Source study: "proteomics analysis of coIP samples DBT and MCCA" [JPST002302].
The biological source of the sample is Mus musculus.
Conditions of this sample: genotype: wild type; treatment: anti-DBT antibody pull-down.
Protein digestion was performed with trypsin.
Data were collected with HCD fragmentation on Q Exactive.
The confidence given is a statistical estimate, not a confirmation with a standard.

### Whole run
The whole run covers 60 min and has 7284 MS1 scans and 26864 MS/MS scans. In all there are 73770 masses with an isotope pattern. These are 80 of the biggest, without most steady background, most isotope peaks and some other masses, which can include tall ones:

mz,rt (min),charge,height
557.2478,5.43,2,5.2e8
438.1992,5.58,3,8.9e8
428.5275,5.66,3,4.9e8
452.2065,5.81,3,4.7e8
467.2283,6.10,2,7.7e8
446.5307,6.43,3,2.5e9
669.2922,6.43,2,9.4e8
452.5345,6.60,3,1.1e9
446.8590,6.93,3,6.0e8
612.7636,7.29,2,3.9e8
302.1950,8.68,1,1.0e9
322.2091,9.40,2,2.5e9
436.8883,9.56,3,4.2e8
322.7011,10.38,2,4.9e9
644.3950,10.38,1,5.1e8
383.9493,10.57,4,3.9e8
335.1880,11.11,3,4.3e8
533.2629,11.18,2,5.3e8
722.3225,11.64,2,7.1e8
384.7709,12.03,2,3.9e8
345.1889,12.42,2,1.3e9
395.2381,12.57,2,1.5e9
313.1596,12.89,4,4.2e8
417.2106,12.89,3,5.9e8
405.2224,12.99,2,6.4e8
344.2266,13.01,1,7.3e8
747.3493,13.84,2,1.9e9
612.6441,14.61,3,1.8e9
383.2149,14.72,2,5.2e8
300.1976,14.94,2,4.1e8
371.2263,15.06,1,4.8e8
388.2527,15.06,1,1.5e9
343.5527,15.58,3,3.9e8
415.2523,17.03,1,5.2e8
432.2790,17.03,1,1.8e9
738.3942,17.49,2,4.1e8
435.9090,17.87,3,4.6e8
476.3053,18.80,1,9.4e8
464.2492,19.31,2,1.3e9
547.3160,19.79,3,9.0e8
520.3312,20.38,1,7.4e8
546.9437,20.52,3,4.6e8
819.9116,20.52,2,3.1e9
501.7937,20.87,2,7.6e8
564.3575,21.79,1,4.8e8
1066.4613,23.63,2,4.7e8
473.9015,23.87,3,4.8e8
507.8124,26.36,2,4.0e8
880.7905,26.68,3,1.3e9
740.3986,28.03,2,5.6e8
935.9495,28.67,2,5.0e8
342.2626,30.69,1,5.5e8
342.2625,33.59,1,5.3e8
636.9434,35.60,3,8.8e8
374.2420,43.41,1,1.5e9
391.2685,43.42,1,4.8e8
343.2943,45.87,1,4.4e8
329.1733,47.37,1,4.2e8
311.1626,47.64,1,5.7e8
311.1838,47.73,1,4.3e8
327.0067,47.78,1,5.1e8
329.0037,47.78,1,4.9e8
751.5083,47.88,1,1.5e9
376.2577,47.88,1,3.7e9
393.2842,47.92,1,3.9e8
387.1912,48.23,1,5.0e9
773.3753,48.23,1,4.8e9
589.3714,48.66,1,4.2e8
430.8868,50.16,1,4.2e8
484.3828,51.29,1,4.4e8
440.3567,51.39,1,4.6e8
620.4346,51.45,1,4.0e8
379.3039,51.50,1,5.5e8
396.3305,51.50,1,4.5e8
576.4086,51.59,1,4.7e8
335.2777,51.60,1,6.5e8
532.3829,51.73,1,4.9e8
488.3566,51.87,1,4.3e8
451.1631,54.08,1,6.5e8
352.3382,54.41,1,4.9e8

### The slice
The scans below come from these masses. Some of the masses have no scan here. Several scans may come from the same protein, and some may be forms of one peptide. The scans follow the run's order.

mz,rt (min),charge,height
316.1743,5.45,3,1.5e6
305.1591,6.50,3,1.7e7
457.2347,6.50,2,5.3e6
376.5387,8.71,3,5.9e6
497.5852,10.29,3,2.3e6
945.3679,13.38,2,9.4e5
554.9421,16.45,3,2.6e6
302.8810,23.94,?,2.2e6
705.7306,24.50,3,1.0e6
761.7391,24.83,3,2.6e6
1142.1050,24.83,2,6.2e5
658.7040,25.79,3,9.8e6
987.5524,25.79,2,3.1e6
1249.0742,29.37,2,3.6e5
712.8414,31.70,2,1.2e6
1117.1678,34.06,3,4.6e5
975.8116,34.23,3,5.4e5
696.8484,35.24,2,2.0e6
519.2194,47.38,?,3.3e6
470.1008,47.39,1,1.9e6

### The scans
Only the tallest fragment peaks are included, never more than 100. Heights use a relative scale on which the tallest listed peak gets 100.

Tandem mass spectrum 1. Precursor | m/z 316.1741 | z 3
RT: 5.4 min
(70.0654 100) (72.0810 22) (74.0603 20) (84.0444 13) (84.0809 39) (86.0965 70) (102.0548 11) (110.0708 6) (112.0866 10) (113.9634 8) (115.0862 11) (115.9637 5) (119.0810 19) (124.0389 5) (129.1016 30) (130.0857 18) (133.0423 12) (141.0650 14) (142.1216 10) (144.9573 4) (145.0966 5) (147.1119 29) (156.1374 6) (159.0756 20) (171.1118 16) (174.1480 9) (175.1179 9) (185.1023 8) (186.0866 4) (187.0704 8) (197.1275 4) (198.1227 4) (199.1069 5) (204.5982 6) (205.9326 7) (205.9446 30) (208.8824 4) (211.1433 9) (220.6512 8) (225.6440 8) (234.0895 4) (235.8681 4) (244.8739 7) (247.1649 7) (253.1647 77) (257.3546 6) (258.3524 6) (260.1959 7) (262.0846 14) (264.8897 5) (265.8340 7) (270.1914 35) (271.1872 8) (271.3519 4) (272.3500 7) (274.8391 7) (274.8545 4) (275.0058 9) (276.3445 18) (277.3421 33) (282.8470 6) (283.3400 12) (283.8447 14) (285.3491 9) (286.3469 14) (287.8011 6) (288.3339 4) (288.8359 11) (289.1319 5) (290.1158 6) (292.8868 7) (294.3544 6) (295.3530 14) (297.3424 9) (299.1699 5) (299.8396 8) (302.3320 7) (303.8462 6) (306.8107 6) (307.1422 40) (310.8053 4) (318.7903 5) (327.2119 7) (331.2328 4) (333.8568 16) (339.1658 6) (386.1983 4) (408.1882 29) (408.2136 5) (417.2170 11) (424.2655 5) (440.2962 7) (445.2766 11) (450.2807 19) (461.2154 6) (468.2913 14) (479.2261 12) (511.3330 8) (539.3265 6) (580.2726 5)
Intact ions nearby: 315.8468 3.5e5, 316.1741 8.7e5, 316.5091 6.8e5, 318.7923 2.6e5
Sequence: LRPTATC(+57.02)K
Probability: 99%
Ion assignments: imm(P) (70.0654), y1++ (74.0603), imm(K-NH3) (84.0809), imm(L/I) (86.0965), imm(R-NH3) (112.0866), y1-H2O (129.1016), y1-NH3 (130.0857), imm(C(cam)) (133.0423), y1 (147.1119), int PT-CO (171.1118), b3-H2O++ (175.1179), int PT (199.1069), y3++ (204.5982), b4-H2O++ (225.6440), int TC(+57.02)-CO (234.0895), b2-NH3 (253.1647), int TC(+57.02) (262.0846), b2 (270.1914), y2-H2O (289.1319), y2-NH3 (290.1158), y2 (307.1422), y6++ (339.1658), y3 (408.1882), y7-H2O++ (408.2136), y7++ (417.2170), a4 (440.2962), b4-H2O (450.2807), y4-H2O (461.2154), b4 (468.2913), y4 (479.2261), a5 (511.3330), b5 (539.3265), y5 (580.2726)

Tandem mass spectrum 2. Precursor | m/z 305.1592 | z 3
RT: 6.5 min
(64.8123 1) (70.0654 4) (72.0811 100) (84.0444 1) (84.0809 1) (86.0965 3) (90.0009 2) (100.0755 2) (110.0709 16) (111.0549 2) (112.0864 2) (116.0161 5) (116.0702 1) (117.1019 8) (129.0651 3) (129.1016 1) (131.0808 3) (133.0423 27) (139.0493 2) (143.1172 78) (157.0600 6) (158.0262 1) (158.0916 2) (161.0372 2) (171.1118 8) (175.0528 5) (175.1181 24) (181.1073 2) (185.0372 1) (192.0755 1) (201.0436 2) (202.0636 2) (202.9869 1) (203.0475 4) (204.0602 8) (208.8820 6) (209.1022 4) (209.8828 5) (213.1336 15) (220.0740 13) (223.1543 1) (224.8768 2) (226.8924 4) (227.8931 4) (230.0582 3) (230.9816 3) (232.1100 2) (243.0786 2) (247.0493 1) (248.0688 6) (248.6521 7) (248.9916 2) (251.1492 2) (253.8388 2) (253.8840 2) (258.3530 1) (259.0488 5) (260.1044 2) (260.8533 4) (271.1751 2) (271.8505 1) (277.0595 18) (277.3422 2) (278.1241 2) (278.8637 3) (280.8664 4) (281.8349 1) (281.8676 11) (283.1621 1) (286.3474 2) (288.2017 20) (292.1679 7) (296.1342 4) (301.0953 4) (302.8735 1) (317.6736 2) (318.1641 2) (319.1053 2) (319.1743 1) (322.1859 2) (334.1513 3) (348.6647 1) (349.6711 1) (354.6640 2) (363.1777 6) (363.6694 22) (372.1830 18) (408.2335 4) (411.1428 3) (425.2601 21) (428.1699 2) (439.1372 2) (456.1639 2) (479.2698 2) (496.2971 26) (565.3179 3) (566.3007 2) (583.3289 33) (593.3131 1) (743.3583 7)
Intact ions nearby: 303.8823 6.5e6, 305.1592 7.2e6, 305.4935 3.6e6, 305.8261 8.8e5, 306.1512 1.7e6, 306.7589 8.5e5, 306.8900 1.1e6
Sequence: AVC(+57.02)SAHLR
Probability: 99%
Ion assignments: imm(V) (72.0811), imm(L/I) (86.0965), imm(H) (110.0709), imm(R-NH3) (112.0864), imm(C(cam)) (133.0423), a2 (143.1172), y1-NH3 (158.0916), b2 (171.1118), y1 (175.1181), int AH-CO (181.1073), int AH (209.1022), y3++ (213.1336), int C(+57.02)S-CO (220.0740), int HL-CO (223.1543), int C(+57.02)S-H2O (230.0582), int VC(+57.02)-CO (232.1100), int C(+57.02)S (248.0688), y4++ (248.6521), int HL (251.1492), int VC(+57.02) (260.1044), y2-NH3 (271.1751), int SAH-H2O (278.1241), y5-H2O++ (283.1621), y2 (288.2017), y5++ (292.1679), int SAH (296.1342), int C(+57.02)SA-H2O (301.0953), int C(+57.02)SA (319.1053), int AHL (322.1859), y6-H2O++ (363.1777), y6-NH3++ (363.6694), y6++ (372.1830), y3-NH3 (408.2335), y3 (425.2601), int C(+57.02)SAH (456.1639), y4-NH3 (479.2698), y4 (496.2971), y5-H2O (565.3179), y5-NH3 (566.3007), y5 (583.3289), y6 (743.3583)

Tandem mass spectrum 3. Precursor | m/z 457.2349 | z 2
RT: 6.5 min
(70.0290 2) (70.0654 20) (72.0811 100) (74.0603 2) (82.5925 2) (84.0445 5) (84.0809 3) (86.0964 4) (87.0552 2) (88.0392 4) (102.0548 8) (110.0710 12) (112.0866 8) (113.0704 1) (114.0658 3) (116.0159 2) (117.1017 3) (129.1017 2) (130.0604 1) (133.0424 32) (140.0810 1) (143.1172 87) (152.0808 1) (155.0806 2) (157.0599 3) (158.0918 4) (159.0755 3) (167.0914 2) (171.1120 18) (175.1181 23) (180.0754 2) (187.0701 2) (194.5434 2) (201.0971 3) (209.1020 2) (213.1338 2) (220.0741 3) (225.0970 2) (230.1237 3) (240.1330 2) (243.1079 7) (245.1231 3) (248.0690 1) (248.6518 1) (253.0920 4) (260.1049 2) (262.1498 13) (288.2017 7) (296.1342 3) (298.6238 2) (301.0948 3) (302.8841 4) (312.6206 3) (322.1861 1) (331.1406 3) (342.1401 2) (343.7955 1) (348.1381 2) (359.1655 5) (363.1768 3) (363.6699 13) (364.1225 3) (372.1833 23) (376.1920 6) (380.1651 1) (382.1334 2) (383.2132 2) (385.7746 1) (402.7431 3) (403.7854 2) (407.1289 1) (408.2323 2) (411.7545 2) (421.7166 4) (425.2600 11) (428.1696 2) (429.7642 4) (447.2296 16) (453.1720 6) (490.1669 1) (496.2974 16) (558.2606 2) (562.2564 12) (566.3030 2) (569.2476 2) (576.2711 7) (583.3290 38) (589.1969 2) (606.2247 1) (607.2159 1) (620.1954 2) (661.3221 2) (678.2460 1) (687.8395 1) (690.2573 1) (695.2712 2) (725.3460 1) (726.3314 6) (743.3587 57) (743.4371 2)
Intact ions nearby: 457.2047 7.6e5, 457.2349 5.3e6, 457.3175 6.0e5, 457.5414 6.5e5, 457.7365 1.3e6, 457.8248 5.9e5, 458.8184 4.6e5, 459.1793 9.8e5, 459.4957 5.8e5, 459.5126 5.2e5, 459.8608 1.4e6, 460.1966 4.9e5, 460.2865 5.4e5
Same neutral mass as scan 2, in a different charge state and at about the same time. The peaks in common include that scan's y1, y2, y3, y4, y4++, y5, y6 and y6++.
Sequence: AVC(+57.02)SAHLR
Probability: 99%
Ion assignments: imm(V) (72.0811), imm(L/I) (86.0964), imm(H) (110.0710), imm(R-NH3) (112.0866), imm(C(cam)) (133.0424), a2 (143.1172), y1-NH3 (158.0918), int SA (159.0755), b2 (171.1120), y1 (175.1181), int AH (209.1020), int C(+57.02)S-CO (220.0741), int C(+57.02)S (248.0690), y4++ (248.6518), int VC(+57.02) (260.1049), y2 (288.2017), int SAH (296.1342), int AHL (322.1861), b3 (331.1406), y6-H2O++ (363.1768), y6-NH3++ (363.6699), y6++ (372.1833), y3-NH3 (408.2323), y7++ (421.7166), y3 (425.2600), y4 (496.2974), y5-NH3 (566.3030), y5 (583.3290), y6-H2O (725.3460), y6-NH3 (726.3314), y6 (743.3587)

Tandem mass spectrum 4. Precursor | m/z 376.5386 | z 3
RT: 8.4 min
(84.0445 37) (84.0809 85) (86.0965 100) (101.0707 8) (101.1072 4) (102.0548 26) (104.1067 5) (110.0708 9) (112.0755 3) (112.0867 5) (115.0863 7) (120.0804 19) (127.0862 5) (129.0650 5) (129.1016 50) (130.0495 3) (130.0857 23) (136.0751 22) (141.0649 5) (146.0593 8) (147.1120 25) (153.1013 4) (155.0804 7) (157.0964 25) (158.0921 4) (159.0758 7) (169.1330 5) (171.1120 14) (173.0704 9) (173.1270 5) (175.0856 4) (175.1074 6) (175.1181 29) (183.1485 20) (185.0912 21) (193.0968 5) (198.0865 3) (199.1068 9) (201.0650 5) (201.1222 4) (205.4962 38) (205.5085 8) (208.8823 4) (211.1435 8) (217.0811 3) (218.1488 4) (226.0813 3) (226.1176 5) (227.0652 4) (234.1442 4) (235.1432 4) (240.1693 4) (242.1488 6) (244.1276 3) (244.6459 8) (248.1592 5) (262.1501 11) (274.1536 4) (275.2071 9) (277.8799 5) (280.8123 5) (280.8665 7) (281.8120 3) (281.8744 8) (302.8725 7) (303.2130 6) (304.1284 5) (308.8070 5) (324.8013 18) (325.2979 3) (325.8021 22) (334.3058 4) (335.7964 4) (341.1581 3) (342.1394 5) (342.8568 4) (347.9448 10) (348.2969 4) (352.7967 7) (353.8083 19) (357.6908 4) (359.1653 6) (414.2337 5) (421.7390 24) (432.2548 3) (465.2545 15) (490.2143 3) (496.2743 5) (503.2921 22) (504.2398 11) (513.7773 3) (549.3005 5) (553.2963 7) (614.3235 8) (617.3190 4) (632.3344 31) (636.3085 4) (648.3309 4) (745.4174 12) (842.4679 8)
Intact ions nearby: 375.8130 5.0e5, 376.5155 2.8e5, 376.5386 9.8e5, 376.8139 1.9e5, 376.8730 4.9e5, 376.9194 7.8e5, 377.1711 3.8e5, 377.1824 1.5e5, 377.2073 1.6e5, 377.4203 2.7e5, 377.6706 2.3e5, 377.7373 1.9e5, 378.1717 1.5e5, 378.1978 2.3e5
Sequence: TPSPIEAERK
Probability: 99%
Ion assignments: imm(E-H2O) (84.0445), imm(K-NH3) (84.0809), imm(L/I) (86.0965), imm(K) (101.1072), imm(E) (102.0548), imm(R-NH3) (112.0867), y1-H2O (129.1016), y1-NH3 (130.0857), y1 (147.1120), a2 (171.1120), b2 (199.1068), y2 (303.2130), y9+++ (342.8568), y7++ (421.7390), y3 (432.2548), y8++ (465.2545), b5 (496.2743), y4 (503.2921), y9++ (513.7773), y5-H2O (614.3235), y5 (632.3344), y6 (745.4174), y7 (842.4679)

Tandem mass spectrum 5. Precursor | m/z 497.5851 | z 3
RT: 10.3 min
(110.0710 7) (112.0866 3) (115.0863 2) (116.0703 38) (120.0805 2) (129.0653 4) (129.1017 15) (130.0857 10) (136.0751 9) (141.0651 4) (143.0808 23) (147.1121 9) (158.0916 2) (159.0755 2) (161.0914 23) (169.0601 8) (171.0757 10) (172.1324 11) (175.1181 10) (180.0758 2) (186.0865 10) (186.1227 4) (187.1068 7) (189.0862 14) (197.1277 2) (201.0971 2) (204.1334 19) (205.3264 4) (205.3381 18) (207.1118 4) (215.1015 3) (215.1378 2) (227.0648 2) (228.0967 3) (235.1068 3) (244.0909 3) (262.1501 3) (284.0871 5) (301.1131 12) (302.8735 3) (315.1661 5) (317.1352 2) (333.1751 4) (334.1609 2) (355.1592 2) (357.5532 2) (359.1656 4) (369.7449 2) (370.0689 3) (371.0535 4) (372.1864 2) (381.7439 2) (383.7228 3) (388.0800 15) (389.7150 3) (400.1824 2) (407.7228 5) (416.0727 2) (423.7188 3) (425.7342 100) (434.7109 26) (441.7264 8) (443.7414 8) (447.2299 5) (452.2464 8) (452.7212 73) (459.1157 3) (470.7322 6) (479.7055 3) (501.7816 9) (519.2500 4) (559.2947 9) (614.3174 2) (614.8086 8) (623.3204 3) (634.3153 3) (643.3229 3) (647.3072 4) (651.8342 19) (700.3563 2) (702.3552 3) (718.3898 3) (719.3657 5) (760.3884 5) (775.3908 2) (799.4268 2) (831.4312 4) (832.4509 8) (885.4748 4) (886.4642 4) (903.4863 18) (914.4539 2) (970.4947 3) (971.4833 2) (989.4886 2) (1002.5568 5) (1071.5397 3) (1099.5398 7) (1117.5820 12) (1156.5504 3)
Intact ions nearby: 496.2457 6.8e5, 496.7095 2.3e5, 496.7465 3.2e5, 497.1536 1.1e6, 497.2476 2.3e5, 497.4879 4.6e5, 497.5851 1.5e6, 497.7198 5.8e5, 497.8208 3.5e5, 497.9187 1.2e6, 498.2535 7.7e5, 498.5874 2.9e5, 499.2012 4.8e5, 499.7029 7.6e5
Sequence: STGQDVALRTEEGK
Probability: 99%
Ion assignments: imm(R-NH3) (112.0866), y1-H2O (129.1017), y1-NH3 (130.0857), y1 (147.1121), a2 (161.0914), b2-H2O (171.0757), y2-H2O (186.1227), y2-NH3 (187.1068), b2 (189.0862), y2 (204.1334), b3-H2O (228.0967), int GQD (301.1131), y3-H2O (315.1661), y3 (333.1751), int GQDV (400.1824), y7-H2O++ (407.7228), y8++ (452.2464), y9++ (501.7816), y10++ (559.2947), y11-H2O++ (614.3174), y11-NH3++ (614.8086), y11++ (623.3204), y12-NH3++ (643.3229), y12++ (651.8342), y13++ (702.3552), y6 (719.3657), y7 (832.4509), y8-H2O (885.4748), y8-NH3 (886.4642), y8 (903.4863), y9 (1002.5568), y10 (1117.5820)

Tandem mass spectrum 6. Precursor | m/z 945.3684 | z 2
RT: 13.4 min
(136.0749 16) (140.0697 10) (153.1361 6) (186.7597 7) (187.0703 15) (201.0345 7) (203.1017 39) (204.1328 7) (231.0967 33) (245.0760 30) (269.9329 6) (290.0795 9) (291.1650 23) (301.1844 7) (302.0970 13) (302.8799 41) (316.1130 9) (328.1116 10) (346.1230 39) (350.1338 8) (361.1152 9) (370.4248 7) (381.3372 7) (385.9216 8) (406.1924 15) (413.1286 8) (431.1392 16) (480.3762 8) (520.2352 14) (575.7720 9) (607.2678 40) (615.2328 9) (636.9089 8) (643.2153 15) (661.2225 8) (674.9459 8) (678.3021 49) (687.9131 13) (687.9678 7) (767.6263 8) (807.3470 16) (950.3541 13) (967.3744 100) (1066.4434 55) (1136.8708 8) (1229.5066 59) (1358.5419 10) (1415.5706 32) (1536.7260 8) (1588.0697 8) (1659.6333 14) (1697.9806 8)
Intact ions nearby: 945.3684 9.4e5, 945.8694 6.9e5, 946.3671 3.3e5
Sequence: TEDEGEYVC(+57.02)EASNDSGK
Probability: 99%
Ion assignments: imm(Y) (136.0749), int EG (187.0703), a2 (203.1017), y2 (204.1328), b2 (231.0967), int ED (245.0760), int C(+57.02)E (290.0795), y3 (291.1650), int DEG (302.0970), int EGE (316.1130), b3-H2O (328.1116), b3 (346.1230), int GEY (350.1338), int C(+57.02)EA (361.1152), y4 (406.1924), int EDEG (431.1392), y5 (520.2352), y6 (607.2678), b6-H2O (643.2153), b6 (661.2225), y7 (678.3021), y8 (807.3470), y9-NH3 (950.3541), y9 (967.3744), y10 (1066.4434), y11 (1229.5066), y12 (1358.5419), y13 (1415.5706), y15 (1659.6333)

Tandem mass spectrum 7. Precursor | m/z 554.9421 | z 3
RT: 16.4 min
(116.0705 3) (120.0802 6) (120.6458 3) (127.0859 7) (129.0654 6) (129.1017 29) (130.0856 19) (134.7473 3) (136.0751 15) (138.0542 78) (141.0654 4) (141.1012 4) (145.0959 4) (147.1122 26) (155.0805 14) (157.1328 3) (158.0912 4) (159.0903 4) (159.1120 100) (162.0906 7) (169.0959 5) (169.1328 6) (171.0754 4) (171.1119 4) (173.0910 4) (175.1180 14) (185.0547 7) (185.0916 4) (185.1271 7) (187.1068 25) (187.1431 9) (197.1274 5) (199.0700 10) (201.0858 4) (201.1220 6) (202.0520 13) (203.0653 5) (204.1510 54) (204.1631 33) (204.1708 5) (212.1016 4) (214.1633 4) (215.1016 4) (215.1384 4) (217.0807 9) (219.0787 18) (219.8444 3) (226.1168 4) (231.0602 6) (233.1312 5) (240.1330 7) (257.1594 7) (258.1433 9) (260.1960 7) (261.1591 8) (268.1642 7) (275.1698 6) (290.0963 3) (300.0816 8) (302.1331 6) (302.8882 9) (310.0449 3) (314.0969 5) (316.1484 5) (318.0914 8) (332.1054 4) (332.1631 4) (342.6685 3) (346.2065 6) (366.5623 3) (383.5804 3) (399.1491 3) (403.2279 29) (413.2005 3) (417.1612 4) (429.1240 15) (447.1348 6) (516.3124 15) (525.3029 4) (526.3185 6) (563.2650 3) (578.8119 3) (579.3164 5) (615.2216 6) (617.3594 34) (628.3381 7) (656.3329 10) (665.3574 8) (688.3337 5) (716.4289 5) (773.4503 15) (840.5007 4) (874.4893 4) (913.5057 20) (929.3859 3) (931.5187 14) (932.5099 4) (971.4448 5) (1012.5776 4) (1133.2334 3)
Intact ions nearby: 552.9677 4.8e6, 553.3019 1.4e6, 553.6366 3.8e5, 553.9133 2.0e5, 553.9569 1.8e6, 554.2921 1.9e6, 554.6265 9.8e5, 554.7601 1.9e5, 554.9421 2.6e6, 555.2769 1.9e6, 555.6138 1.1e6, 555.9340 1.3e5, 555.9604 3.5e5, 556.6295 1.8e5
Sequence: SVDDSEVGTGVTIGAQK
Probability: 99%
Ion assignments: y1-H2O (129.1017), y1-NH3 (130.0856), y1 (147.1122), a2 (159.1120), b2-H2O (169.0959), b2 (187.1068), y2-H2O (257.1594), y2-NH3 (258.1433), y2 (275.1698), int DDS-H2O (300.0816), b3 (302.1331), int DSE-H2O (314.0969), int SEV (316.1484), int DDS (318.0914), int DSE (332.1054), y3 (346.2065), b4-H2O (399.1491), y4 (403.2279), b4 (417.1612), int DDSE (447.1348), y5 (516.3124), b6-H2O (615.2216), y6 (617.3594), y7 (716.4289), y8 (773.4503), y9 (874.4893), y10-H2O (913.5057), b10-H2O (929.3859), y10 (931.5187), y11-H2O (1012.5776)

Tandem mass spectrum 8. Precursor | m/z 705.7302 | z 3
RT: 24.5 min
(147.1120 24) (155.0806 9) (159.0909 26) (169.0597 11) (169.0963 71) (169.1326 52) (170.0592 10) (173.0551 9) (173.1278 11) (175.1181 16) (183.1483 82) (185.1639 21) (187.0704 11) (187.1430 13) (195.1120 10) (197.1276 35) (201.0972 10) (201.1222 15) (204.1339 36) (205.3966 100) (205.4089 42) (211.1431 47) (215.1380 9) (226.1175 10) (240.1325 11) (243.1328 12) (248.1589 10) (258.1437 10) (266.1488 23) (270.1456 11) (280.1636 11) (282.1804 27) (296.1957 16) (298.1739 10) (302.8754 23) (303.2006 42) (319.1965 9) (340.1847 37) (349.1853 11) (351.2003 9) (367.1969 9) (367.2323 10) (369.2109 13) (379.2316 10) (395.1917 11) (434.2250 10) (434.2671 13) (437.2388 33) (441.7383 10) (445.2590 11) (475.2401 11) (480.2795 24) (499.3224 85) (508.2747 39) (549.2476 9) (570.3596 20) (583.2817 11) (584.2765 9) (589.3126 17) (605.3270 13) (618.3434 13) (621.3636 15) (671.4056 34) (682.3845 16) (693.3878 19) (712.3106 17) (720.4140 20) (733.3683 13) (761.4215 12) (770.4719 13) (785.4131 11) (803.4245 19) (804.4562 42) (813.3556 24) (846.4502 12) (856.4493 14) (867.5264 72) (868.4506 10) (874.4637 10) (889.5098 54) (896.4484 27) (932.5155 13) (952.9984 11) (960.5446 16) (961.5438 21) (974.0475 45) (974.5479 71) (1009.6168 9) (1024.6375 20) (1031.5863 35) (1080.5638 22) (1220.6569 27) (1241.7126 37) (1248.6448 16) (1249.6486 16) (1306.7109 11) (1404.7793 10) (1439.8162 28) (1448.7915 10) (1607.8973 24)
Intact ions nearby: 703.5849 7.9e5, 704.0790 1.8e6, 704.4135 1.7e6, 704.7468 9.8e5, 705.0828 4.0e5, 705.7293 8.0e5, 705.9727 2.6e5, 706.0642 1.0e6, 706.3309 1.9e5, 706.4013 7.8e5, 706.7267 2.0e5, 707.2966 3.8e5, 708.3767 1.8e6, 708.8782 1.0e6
Sequence: no confident match

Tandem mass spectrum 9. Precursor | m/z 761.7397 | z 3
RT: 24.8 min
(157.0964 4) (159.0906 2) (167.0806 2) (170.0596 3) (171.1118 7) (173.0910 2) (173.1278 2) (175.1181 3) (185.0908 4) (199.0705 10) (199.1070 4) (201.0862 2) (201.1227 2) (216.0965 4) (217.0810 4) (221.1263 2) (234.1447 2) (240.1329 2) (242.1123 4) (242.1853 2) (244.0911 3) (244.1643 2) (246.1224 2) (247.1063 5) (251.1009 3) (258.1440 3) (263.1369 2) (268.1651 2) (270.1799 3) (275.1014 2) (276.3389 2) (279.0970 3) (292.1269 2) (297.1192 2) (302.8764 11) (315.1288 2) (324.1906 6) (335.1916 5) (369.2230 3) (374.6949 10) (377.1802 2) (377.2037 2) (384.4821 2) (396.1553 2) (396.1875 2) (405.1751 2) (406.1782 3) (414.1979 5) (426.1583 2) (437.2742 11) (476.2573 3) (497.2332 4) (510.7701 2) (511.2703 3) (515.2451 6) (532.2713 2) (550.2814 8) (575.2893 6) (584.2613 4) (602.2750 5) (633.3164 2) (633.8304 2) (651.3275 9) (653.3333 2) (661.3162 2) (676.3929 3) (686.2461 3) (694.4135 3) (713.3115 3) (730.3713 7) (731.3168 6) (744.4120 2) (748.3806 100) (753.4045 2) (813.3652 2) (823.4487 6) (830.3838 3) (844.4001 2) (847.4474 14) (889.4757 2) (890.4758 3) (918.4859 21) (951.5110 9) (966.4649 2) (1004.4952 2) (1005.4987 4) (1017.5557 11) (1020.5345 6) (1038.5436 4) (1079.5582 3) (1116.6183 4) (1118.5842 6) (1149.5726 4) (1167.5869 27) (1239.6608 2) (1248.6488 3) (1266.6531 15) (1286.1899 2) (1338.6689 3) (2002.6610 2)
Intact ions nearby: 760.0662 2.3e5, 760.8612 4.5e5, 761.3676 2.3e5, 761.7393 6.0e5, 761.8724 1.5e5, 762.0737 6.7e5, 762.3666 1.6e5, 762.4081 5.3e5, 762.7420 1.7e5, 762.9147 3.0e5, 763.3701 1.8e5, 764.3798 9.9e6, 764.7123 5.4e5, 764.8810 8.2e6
Sequence: (-17.03)-QVLLKEEQSEVVAVPTSQTSK
Probability: 99%
Ion assignments: int VA (171.1118), int SE-H2O (199.0705), int PT (199.1070), int QS (216.0965), int SE (217.0810), y2 (234.1447), int KE-H2O (240.1329), int LK (242.1853), int KE (258.1440), int AVP (268.1651), int VVA (270.1799), b3 (324.1906), y3 (335.1916), y7++ (374.6949), int PTSQ (414.1979), b4 (437.2742), b8++ (476.2573), b9-H2O++ (510.7701), int KEEQ (515.2451), y5-H2O (532.2713), y5 (550.2814), b10-H2O++ (575.2893), int PTSQTS (602.2750), y6-H2O (633.3164), b11++ (633.8304), y6 (651.3275), b6 (694.4135), y7-H2O (730.3713), y7 (748.3806), b7 (823.4487), y8 (847.4474), y9 (918.4859), b8 (951.5110), y10 (1017.5557), b9-H2O (1020.5345), b9 (1038.5436), y11 (1116.6183), b10-H2O (1149.5726), b10 (1167.5869), b11-H2O (1248.6488), b11 (1266.6531)

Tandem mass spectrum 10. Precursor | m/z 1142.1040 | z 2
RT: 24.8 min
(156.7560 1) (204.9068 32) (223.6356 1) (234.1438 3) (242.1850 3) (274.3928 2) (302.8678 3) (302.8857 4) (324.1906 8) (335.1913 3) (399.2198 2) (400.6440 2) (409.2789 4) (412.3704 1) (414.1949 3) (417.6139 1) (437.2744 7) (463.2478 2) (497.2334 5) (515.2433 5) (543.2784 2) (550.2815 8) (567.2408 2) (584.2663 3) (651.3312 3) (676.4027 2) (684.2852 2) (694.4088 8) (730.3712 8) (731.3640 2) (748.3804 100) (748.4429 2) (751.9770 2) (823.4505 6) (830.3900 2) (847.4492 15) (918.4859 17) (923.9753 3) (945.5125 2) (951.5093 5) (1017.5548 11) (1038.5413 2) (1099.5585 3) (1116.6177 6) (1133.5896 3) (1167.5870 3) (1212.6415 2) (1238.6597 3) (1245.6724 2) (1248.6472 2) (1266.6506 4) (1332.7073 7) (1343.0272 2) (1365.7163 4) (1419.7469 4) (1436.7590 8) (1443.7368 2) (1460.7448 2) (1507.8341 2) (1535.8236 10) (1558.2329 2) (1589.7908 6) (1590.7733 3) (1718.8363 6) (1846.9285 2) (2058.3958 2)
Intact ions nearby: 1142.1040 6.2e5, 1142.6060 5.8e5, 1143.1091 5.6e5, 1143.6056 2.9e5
The same neutral mass as scan 9, at another charge and at about the same time. The peaks in common include that scan's y3, y5, y6, y7, y8, y9, y10 and y11.
Sequence: (-17.03)-QVLLKEEQSEVVAVPTSQTSK
Probability: 99%
Ion assignments: y2 (234.1438), int LK (242.1850), b3 (324.1906), y3 (335.1913), int EVVA (399.2198), a4 (409.2789), int PTSQ (414.1949), b4 (437.2744), y4 (463.2478), int KEEQ (515.2433), y5 (550.2815), y6 (651.3312), b6-H2O (676.4027), b6 (694.4088), y7-H2O (730.3712), y7 (748.3804), b7 (823.4505), y8 (847.4492), y9 (918.4859), y17++ (923.9753), b8 (951.5093), y10 (1017.5548), b9 (1038.5413), y11 (1116.6177), prec-NH3++ (1133.5896), b10 (1167.5870), a11 (1238.6597), y12 (1245.6724), b11-H2O (1248.6472), b11 (1266.6506), y13 (1332.7073), b12 (1365.7163), b13 (1436.7590), y14-NH3 (1443.7368), y14 (1460.7448), a14 (1507.8341), b14 (1535.8236), y15 (1589.7908), y16 (1718.8363), y17 (1846.9285)

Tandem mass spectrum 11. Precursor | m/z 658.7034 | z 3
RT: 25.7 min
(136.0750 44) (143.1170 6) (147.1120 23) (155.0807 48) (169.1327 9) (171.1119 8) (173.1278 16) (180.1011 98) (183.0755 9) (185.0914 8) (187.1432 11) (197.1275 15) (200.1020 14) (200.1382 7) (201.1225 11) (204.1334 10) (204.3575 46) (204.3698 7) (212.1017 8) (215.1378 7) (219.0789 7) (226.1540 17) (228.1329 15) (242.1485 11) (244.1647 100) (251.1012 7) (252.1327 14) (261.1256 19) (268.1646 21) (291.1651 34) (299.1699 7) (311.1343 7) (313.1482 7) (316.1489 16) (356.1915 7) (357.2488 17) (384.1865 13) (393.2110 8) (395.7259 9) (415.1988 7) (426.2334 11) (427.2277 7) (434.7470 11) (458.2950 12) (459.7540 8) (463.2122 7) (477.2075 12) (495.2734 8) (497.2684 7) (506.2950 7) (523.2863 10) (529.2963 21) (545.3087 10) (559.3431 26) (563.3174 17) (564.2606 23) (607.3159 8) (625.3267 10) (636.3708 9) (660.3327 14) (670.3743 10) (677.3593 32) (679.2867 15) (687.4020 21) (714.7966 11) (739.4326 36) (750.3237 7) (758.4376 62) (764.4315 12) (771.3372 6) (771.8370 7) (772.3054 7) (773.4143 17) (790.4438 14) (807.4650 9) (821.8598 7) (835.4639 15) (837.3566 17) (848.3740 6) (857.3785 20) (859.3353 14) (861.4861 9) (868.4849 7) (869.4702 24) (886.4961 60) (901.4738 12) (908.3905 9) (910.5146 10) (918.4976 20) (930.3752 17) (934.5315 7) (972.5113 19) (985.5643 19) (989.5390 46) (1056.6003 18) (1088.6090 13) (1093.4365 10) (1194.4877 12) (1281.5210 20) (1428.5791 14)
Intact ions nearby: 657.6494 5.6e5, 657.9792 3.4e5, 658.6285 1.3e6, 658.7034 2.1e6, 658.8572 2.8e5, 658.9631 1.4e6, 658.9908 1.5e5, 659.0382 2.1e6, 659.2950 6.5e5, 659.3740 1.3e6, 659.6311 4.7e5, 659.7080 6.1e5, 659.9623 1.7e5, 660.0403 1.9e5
Sequence: GPPPTLNLQAVQAQTTLPK
Probability: 99%
Ion assignments: int AV-CO (143.1170), y1 (147.1120), b2 (155.0807), int AV (171.1119), int TL-CO (187.1432), int TL-H2O (197.1275), int QA (200.1020), int LN-CO (200.1382), int TL (215.1378), y2-H2O (226.1540), int LN (228.1329), int LQ (242.1485), y2 (244.1647), b3 (252.1327), int QAV (299.1699), int NLQ (356.1915), y3 (357.2488), int PPPT (393.2110), int PTLN (426.2334), int NLQA (427.2277), y8-H2O++ (434.7470), y4 (458.2950), int PPPTL (506.2950), int PPTLN (523.2863), b6-H2O (545.3087), y5 (559.3431), b6 (563.3174), int PPTLNL (636.3708), b7-NH3 (660.3327), y6-NH3 (670.3743), b7 (677.3593), y6 (687.4020), y7 (758.4376), b8-NH3 (773.4143), b8 (790.4438), y8-H2O (868.4849), y8-NH3 (869.4702), y8 (886.4961), b9-NH3 (901.4738), y17++ (910.5146), b9 (918.4976), b10-NH3 (972.5113), y9 (985.5643), b10 (989.5390), y10 (1056.6003), b11 (1088.6090)

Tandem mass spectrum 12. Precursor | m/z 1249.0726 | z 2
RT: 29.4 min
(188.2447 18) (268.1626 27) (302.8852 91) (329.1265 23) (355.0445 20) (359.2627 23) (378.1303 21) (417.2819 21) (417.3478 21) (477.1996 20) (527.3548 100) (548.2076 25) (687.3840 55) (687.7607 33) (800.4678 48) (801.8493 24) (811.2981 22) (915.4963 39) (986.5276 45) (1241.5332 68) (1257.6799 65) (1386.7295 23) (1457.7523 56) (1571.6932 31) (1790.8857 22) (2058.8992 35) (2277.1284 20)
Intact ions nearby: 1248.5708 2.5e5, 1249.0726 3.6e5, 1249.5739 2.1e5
Sequence: TSTEM(+15.99)SQEEAEGTLADLC(+57.02)PAVLK via the M+1 peak
Probability: 85%
Ion assignments: int PAV (268.1626), int C(+57.02)PA (329.1265), y3 (359.2627), int TEM(+15.99) (378.1303), y5 (527.3548), b5-H2O (548.2076), y6 (687.3840), y7 (800.4678), y8 (915.4963), y9 (986.5276), y12 (1257.6799), y13 (1386.7295), y14 (1457.7523)

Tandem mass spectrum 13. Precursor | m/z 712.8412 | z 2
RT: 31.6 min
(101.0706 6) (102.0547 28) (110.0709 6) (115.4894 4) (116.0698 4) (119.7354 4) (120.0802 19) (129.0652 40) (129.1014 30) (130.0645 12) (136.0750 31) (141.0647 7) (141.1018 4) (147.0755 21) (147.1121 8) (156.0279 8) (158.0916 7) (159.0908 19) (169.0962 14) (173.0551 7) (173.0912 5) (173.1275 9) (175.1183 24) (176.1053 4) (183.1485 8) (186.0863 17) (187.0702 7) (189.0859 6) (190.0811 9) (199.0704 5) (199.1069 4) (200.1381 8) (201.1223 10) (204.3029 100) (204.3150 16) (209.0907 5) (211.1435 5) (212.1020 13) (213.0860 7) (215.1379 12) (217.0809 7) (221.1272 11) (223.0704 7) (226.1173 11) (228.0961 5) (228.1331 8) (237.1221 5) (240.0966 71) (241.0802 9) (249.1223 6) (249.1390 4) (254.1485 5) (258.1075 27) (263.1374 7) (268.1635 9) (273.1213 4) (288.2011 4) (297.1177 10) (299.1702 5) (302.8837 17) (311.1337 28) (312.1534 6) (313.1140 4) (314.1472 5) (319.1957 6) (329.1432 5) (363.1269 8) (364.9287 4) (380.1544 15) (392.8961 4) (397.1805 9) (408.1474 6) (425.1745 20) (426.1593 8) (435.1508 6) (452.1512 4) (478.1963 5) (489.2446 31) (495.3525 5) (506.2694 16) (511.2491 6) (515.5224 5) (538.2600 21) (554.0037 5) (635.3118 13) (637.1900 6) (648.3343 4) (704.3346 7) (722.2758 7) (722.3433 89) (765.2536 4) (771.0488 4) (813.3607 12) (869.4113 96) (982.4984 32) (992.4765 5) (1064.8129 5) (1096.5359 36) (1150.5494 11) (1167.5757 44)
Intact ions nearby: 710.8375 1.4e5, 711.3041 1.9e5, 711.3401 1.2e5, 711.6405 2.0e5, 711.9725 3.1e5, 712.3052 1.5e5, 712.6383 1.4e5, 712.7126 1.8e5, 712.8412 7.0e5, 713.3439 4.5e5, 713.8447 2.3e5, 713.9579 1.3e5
Sequence: EQANLFSEW(+31.99)LR
Probability: 90%
Ion assignments: imm(Q) (101.0706), a1 (102.0547), imm(F) (120.0802), y1-NH3 (158.0916), imm(W) (159.0908), y1 (175.1183), int AN (186.0863), int SE-CO (189.0859), int SE-H2O (199.0704), int NL-CO (200.1381), int SE (217.0809), int NL (228.1331), b2-H2O (240.0966), b2-NH3 (241.0802), b2 (258.1075), y2 (288.2011), int ANL (299.1702), b3-H2O (311.1337), int QAN (314.1472), b3 (329.1432), b4-H2O (425.1745), b4-NH3 (426.1593), int SEW(+31.99) (435.1508), y3-NH3 (489.2446), y3 (506.2694), b5-H2O (538.2600), y4 (635.3118), y5 (722.3433), y6 (869.4113), y7 (982.4984), y8 (1096.5359), y9-NH3 (1150.5494), y9 (1167.5757)

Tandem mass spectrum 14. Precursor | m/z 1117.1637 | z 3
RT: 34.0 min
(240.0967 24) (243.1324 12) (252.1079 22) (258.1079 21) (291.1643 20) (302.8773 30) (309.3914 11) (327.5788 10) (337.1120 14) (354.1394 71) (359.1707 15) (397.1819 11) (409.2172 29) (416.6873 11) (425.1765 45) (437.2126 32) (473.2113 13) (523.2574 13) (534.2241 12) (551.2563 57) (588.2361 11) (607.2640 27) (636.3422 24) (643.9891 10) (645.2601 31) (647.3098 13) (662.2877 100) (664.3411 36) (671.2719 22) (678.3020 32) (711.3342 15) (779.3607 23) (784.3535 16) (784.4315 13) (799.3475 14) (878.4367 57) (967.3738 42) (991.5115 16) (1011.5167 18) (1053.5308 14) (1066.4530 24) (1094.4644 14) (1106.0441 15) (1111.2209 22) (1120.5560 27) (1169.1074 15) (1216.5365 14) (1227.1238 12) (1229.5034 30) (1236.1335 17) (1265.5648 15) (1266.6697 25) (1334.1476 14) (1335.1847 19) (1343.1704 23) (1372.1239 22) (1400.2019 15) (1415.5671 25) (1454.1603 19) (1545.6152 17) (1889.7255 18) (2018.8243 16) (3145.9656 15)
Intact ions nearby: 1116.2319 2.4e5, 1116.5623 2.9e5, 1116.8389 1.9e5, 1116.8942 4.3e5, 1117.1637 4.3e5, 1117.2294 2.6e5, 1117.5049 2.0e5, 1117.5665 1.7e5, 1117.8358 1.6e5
Sequence: EQNAYTLVIEAVKTEDEGEYVC(+57.02)EASNDSGK via the M+1 peak
Probability: 90%
Ion assignments: b2-H2O (240.0967), y5-NH3++ (252.1079), b2 (258.1079), y3 (291.1643), b3-H2O (354.1394), b4-H2O (425.1765), b5-H2O (588.2361), y6 (607.2640), y7 (678.3020), y9 (967.3738), y20++ (1094.4644), y11 (1229.5034), y25++ (1372.1239), y13 (1415.5671), y17 (1889.7255)

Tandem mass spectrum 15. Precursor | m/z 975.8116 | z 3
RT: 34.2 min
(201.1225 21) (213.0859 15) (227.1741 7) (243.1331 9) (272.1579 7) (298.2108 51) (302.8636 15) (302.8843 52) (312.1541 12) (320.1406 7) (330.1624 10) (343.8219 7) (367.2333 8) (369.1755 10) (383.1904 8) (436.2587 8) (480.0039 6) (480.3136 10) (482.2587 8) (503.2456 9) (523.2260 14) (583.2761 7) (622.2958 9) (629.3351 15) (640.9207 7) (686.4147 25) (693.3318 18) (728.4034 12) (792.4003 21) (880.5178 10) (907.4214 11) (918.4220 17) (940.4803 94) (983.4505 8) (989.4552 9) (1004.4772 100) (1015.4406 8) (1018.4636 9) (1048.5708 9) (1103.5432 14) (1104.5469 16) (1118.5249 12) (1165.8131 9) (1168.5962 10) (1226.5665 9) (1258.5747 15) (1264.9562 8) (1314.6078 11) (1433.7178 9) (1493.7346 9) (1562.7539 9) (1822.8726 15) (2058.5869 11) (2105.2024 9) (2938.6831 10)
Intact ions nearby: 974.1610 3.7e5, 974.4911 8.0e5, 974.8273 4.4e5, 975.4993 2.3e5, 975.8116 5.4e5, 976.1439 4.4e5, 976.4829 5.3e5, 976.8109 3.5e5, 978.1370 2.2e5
Sequence: ALLLSQSLAEGC(+57.02)VESLEVPDVAVSNM(+15.99)R plus a sodium ion in place of a proton (+21.982 Da), site not determined
Probability: 40%
Ion assignments: int SLA (272.1579), b3 (298.2108), int VPD (312.1541), int ESL (330.1624), int PDVA (383.1904), b5-H2O (480.3136), int PDVAV (482.2587), y4 (523.2260), y5 (622.2958), y6-CH4SO (629.3351), y6 (693.3318), y7-CH4SO (728.4034), y7 (792.4003), b9-NH3 (880.5178), y8 (907.4214), y9-CH4SO (940.4803), y9 (1004.4772), b10 (1048.5708), y10 (1103.5432), y10 isotope (1104.5469), y11-CH4SO (1168.5962), y24++ (1314.6078), b14 (1493.7346), b15-H2O (1562.7539), b17 (1822.8726)

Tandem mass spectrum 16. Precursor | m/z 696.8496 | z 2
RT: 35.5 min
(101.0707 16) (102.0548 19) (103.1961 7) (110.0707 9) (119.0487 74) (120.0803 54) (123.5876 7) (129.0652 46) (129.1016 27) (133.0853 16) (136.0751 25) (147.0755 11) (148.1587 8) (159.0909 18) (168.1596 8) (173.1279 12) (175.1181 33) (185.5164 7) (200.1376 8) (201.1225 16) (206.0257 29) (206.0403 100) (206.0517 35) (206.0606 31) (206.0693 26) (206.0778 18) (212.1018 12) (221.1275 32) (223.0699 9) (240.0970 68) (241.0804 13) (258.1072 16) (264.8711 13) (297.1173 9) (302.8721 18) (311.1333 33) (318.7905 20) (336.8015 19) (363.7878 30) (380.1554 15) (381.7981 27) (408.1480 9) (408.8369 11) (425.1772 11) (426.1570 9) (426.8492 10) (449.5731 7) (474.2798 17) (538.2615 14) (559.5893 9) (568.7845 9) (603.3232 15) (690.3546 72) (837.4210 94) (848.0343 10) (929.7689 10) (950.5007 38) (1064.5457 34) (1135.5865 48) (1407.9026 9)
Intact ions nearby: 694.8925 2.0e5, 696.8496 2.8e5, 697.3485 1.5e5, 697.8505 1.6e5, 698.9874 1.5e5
Compared with scan 13, this peptide measures about 31.98 Da lighter. Recurring here: that scan's b2 and y1. Shifted by that mass: scan 13's y3 to 474.2798, y4 to 603.3232, y5 to 690.3546, y6 to 837.4210, y7 to 950.5007.
Sequence: EQANLFSEWLR
Probability: 99%
Ion assignments: imm(Q) (101.0707), a1 (102.0548), imm(F) (120.0803), imm(W) (159.0909), y1 (175.1181), b2-H2O (240.0970), b2-NH3 (241.0804), b2 (258.1072), b3-H2O (311.1333), b4-H2O (425.1772), b4-NH3 (426.1570), y3 (474.2798), b5-H2O (538.2615), y4 (603.3232), y5 (690.3546), y6 (837.4210), y7 (950.5007), y8 (1064.5457), y9 (1135.5865)

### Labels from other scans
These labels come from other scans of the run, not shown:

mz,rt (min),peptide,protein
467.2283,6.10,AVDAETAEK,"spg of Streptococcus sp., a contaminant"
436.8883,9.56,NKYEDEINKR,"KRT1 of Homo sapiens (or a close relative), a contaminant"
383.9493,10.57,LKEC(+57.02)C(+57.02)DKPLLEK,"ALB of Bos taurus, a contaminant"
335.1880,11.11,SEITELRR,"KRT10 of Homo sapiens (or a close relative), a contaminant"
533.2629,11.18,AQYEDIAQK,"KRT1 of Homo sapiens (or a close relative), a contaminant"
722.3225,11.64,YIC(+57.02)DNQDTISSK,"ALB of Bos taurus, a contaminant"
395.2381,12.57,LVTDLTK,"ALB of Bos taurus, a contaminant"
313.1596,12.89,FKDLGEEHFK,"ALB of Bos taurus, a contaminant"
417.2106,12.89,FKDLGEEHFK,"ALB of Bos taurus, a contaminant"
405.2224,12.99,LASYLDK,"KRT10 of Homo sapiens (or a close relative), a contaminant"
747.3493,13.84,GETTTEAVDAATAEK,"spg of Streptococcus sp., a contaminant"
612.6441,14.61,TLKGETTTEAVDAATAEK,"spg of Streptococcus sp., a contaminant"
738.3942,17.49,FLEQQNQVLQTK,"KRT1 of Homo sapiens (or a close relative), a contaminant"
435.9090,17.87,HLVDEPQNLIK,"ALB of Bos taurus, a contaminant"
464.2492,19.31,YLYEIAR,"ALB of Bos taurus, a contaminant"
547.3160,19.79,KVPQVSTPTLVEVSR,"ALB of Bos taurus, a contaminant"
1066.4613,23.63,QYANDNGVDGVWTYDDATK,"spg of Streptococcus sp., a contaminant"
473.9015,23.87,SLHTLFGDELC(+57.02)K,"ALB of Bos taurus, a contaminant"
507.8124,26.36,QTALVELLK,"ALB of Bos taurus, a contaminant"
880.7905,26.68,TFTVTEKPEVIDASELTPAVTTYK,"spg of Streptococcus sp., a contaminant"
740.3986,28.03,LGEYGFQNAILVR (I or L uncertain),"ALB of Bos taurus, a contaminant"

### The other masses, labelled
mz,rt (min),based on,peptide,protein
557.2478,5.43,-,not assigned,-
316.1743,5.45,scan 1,LRPTATC(+57.02)K,Ttn
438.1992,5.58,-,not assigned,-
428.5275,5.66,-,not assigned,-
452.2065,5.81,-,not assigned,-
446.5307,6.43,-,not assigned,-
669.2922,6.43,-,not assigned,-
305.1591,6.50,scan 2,AVC(+57.02)SAHLR,Ttn
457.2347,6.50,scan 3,AVC(+57.02)SAHLR,Ttn
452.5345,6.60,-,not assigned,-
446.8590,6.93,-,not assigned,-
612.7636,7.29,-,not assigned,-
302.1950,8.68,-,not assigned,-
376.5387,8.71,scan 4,TPSPIEAERK,Ttn
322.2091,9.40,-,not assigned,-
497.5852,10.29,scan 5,STGQDVALRTEEGK,Ttn
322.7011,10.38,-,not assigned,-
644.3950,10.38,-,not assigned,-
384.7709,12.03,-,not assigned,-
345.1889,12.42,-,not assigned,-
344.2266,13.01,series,"probably an ethoxylated polymer, one of a series 44.026 Da apart in neutral mass",-
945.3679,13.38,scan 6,TEDEGEYVC(+57.02)EASNDSGK,Ttn
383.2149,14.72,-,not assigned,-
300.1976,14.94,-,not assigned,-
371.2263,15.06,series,"probably an ethoxylated polymer, one of a series 44.026 Da apart in neutral mass",-
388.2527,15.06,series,"probably an ethoxylated polymer, one of a series 44.026 Da apart in neutral mass",-
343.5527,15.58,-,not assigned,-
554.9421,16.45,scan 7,SVDDSEVGTGVTIGAQK,Ttn
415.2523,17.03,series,"probably an ethoxylated polymer, one of a series 44.026 Da apart in neutral mass",-
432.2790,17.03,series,"probably an ethoxylated polymer, one of a series 44.026 Da apart in neutral mass",-
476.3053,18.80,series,"probably an ethoxylated polymer, one of a series 44.026 Da apart in neutral mass",-
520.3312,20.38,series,"probably an ethoxylated polymer, one of a series 44.026 Da apart in neutral mass",-
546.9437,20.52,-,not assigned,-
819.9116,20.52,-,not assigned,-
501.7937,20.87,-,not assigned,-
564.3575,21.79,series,"probably an ethoxylated polymer, one of a series 44.026 Da apart in neutral mass",-
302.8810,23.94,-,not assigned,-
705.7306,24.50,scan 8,not assigned,-
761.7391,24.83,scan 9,(-17.03)-QVLLKEEQSEVVAVPTSQTSK,Ttn
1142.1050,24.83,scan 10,(-17.03)-QVLLKEEQSEVVAVPTSQTSK,Ttn
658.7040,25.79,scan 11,GPPPTLNLQAVQAQTTLPK,Ttn
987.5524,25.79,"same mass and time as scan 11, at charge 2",GPPPTLNLQAVQAQTTLPK,Ttn
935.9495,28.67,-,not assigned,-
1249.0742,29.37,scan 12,TSTEM(+15.99)SQEEAEGTLADLC(+57.02)PAVLK via the M+1 peak,Ttn
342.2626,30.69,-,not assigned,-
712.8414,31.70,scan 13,EQANLFSEW(+31.99)LR,Ttn
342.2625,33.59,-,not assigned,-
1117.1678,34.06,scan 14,EQNAYTLVIEAVKTEDEGEYVC(+57.02)EASNDSGK via the M+1 peak,Ttn
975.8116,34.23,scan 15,ALLLSQSLAEGC(+57.02)VESLEVPDVAVSNM(+15.99)R with a sodium ion in place of a proton (+21.982 Da); the site is not settled (only a guess),"Ttn, if the peptide is right"
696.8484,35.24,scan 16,EQANLFSEWLR,Ttn
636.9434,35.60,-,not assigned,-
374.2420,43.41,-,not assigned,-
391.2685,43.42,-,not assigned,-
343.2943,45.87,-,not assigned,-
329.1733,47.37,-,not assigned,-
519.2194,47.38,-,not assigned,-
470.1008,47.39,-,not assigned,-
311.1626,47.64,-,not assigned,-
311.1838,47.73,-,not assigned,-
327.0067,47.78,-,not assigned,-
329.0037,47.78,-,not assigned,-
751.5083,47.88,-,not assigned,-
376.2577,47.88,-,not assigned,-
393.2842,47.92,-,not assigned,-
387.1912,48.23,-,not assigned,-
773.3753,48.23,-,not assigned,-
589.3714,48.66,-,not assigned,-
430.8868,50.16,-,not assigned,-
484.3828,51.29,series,"probably an ethoxylated polymer, one of a series 44.026 Da apart in neutral mass",-
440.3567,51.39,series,"probably an ethoxylated polymer, one of a series 44.026 Da apart in neutral mass",-
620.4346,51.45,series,"probably an ethoxylated polymer, one of a series 44.026 Da apart in neutral mass",-
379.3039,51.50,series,"probably an ethoxylated polymer, one of a series 44.026 Da apart in neutral mass",-
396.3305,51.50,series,"probably an ethoxylated polymer, one of a series 44.026 Da apart in neutral mass",-
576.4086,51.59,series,"probably an ethoxylated polymer, one of a series 44.026 Da apart in neutral mass",-
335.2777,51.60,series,"probably an ethoxylated polymer, one of a series 44.026 Da apart in neutral mass",-
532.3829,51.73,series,"probably an ethoxylated polymer, one of a series 44.026 Da apart in neutral mass",-
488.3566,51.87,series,"probably an ethoxylated polymer, one of a series 44.026 Da apart in neutral mass",-
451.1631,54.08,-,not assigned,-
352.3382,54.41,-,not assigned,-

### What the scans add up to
- Scans 1, 2, 3, 4, 5, 6, 7, 9, 10, 11, 12, 13, 14 and 16: 11 peptides of Titin (Ttn, A2ASS6). These scans cover residues 3590-3597, 3784-3800, 3829-3847, 3977-3990, 4002-4022, 4074-4084, 4233-4255, 4300-4329, 8889-8896 and 12869-12878 of its 35213 residues. Scan 15 may belong here too.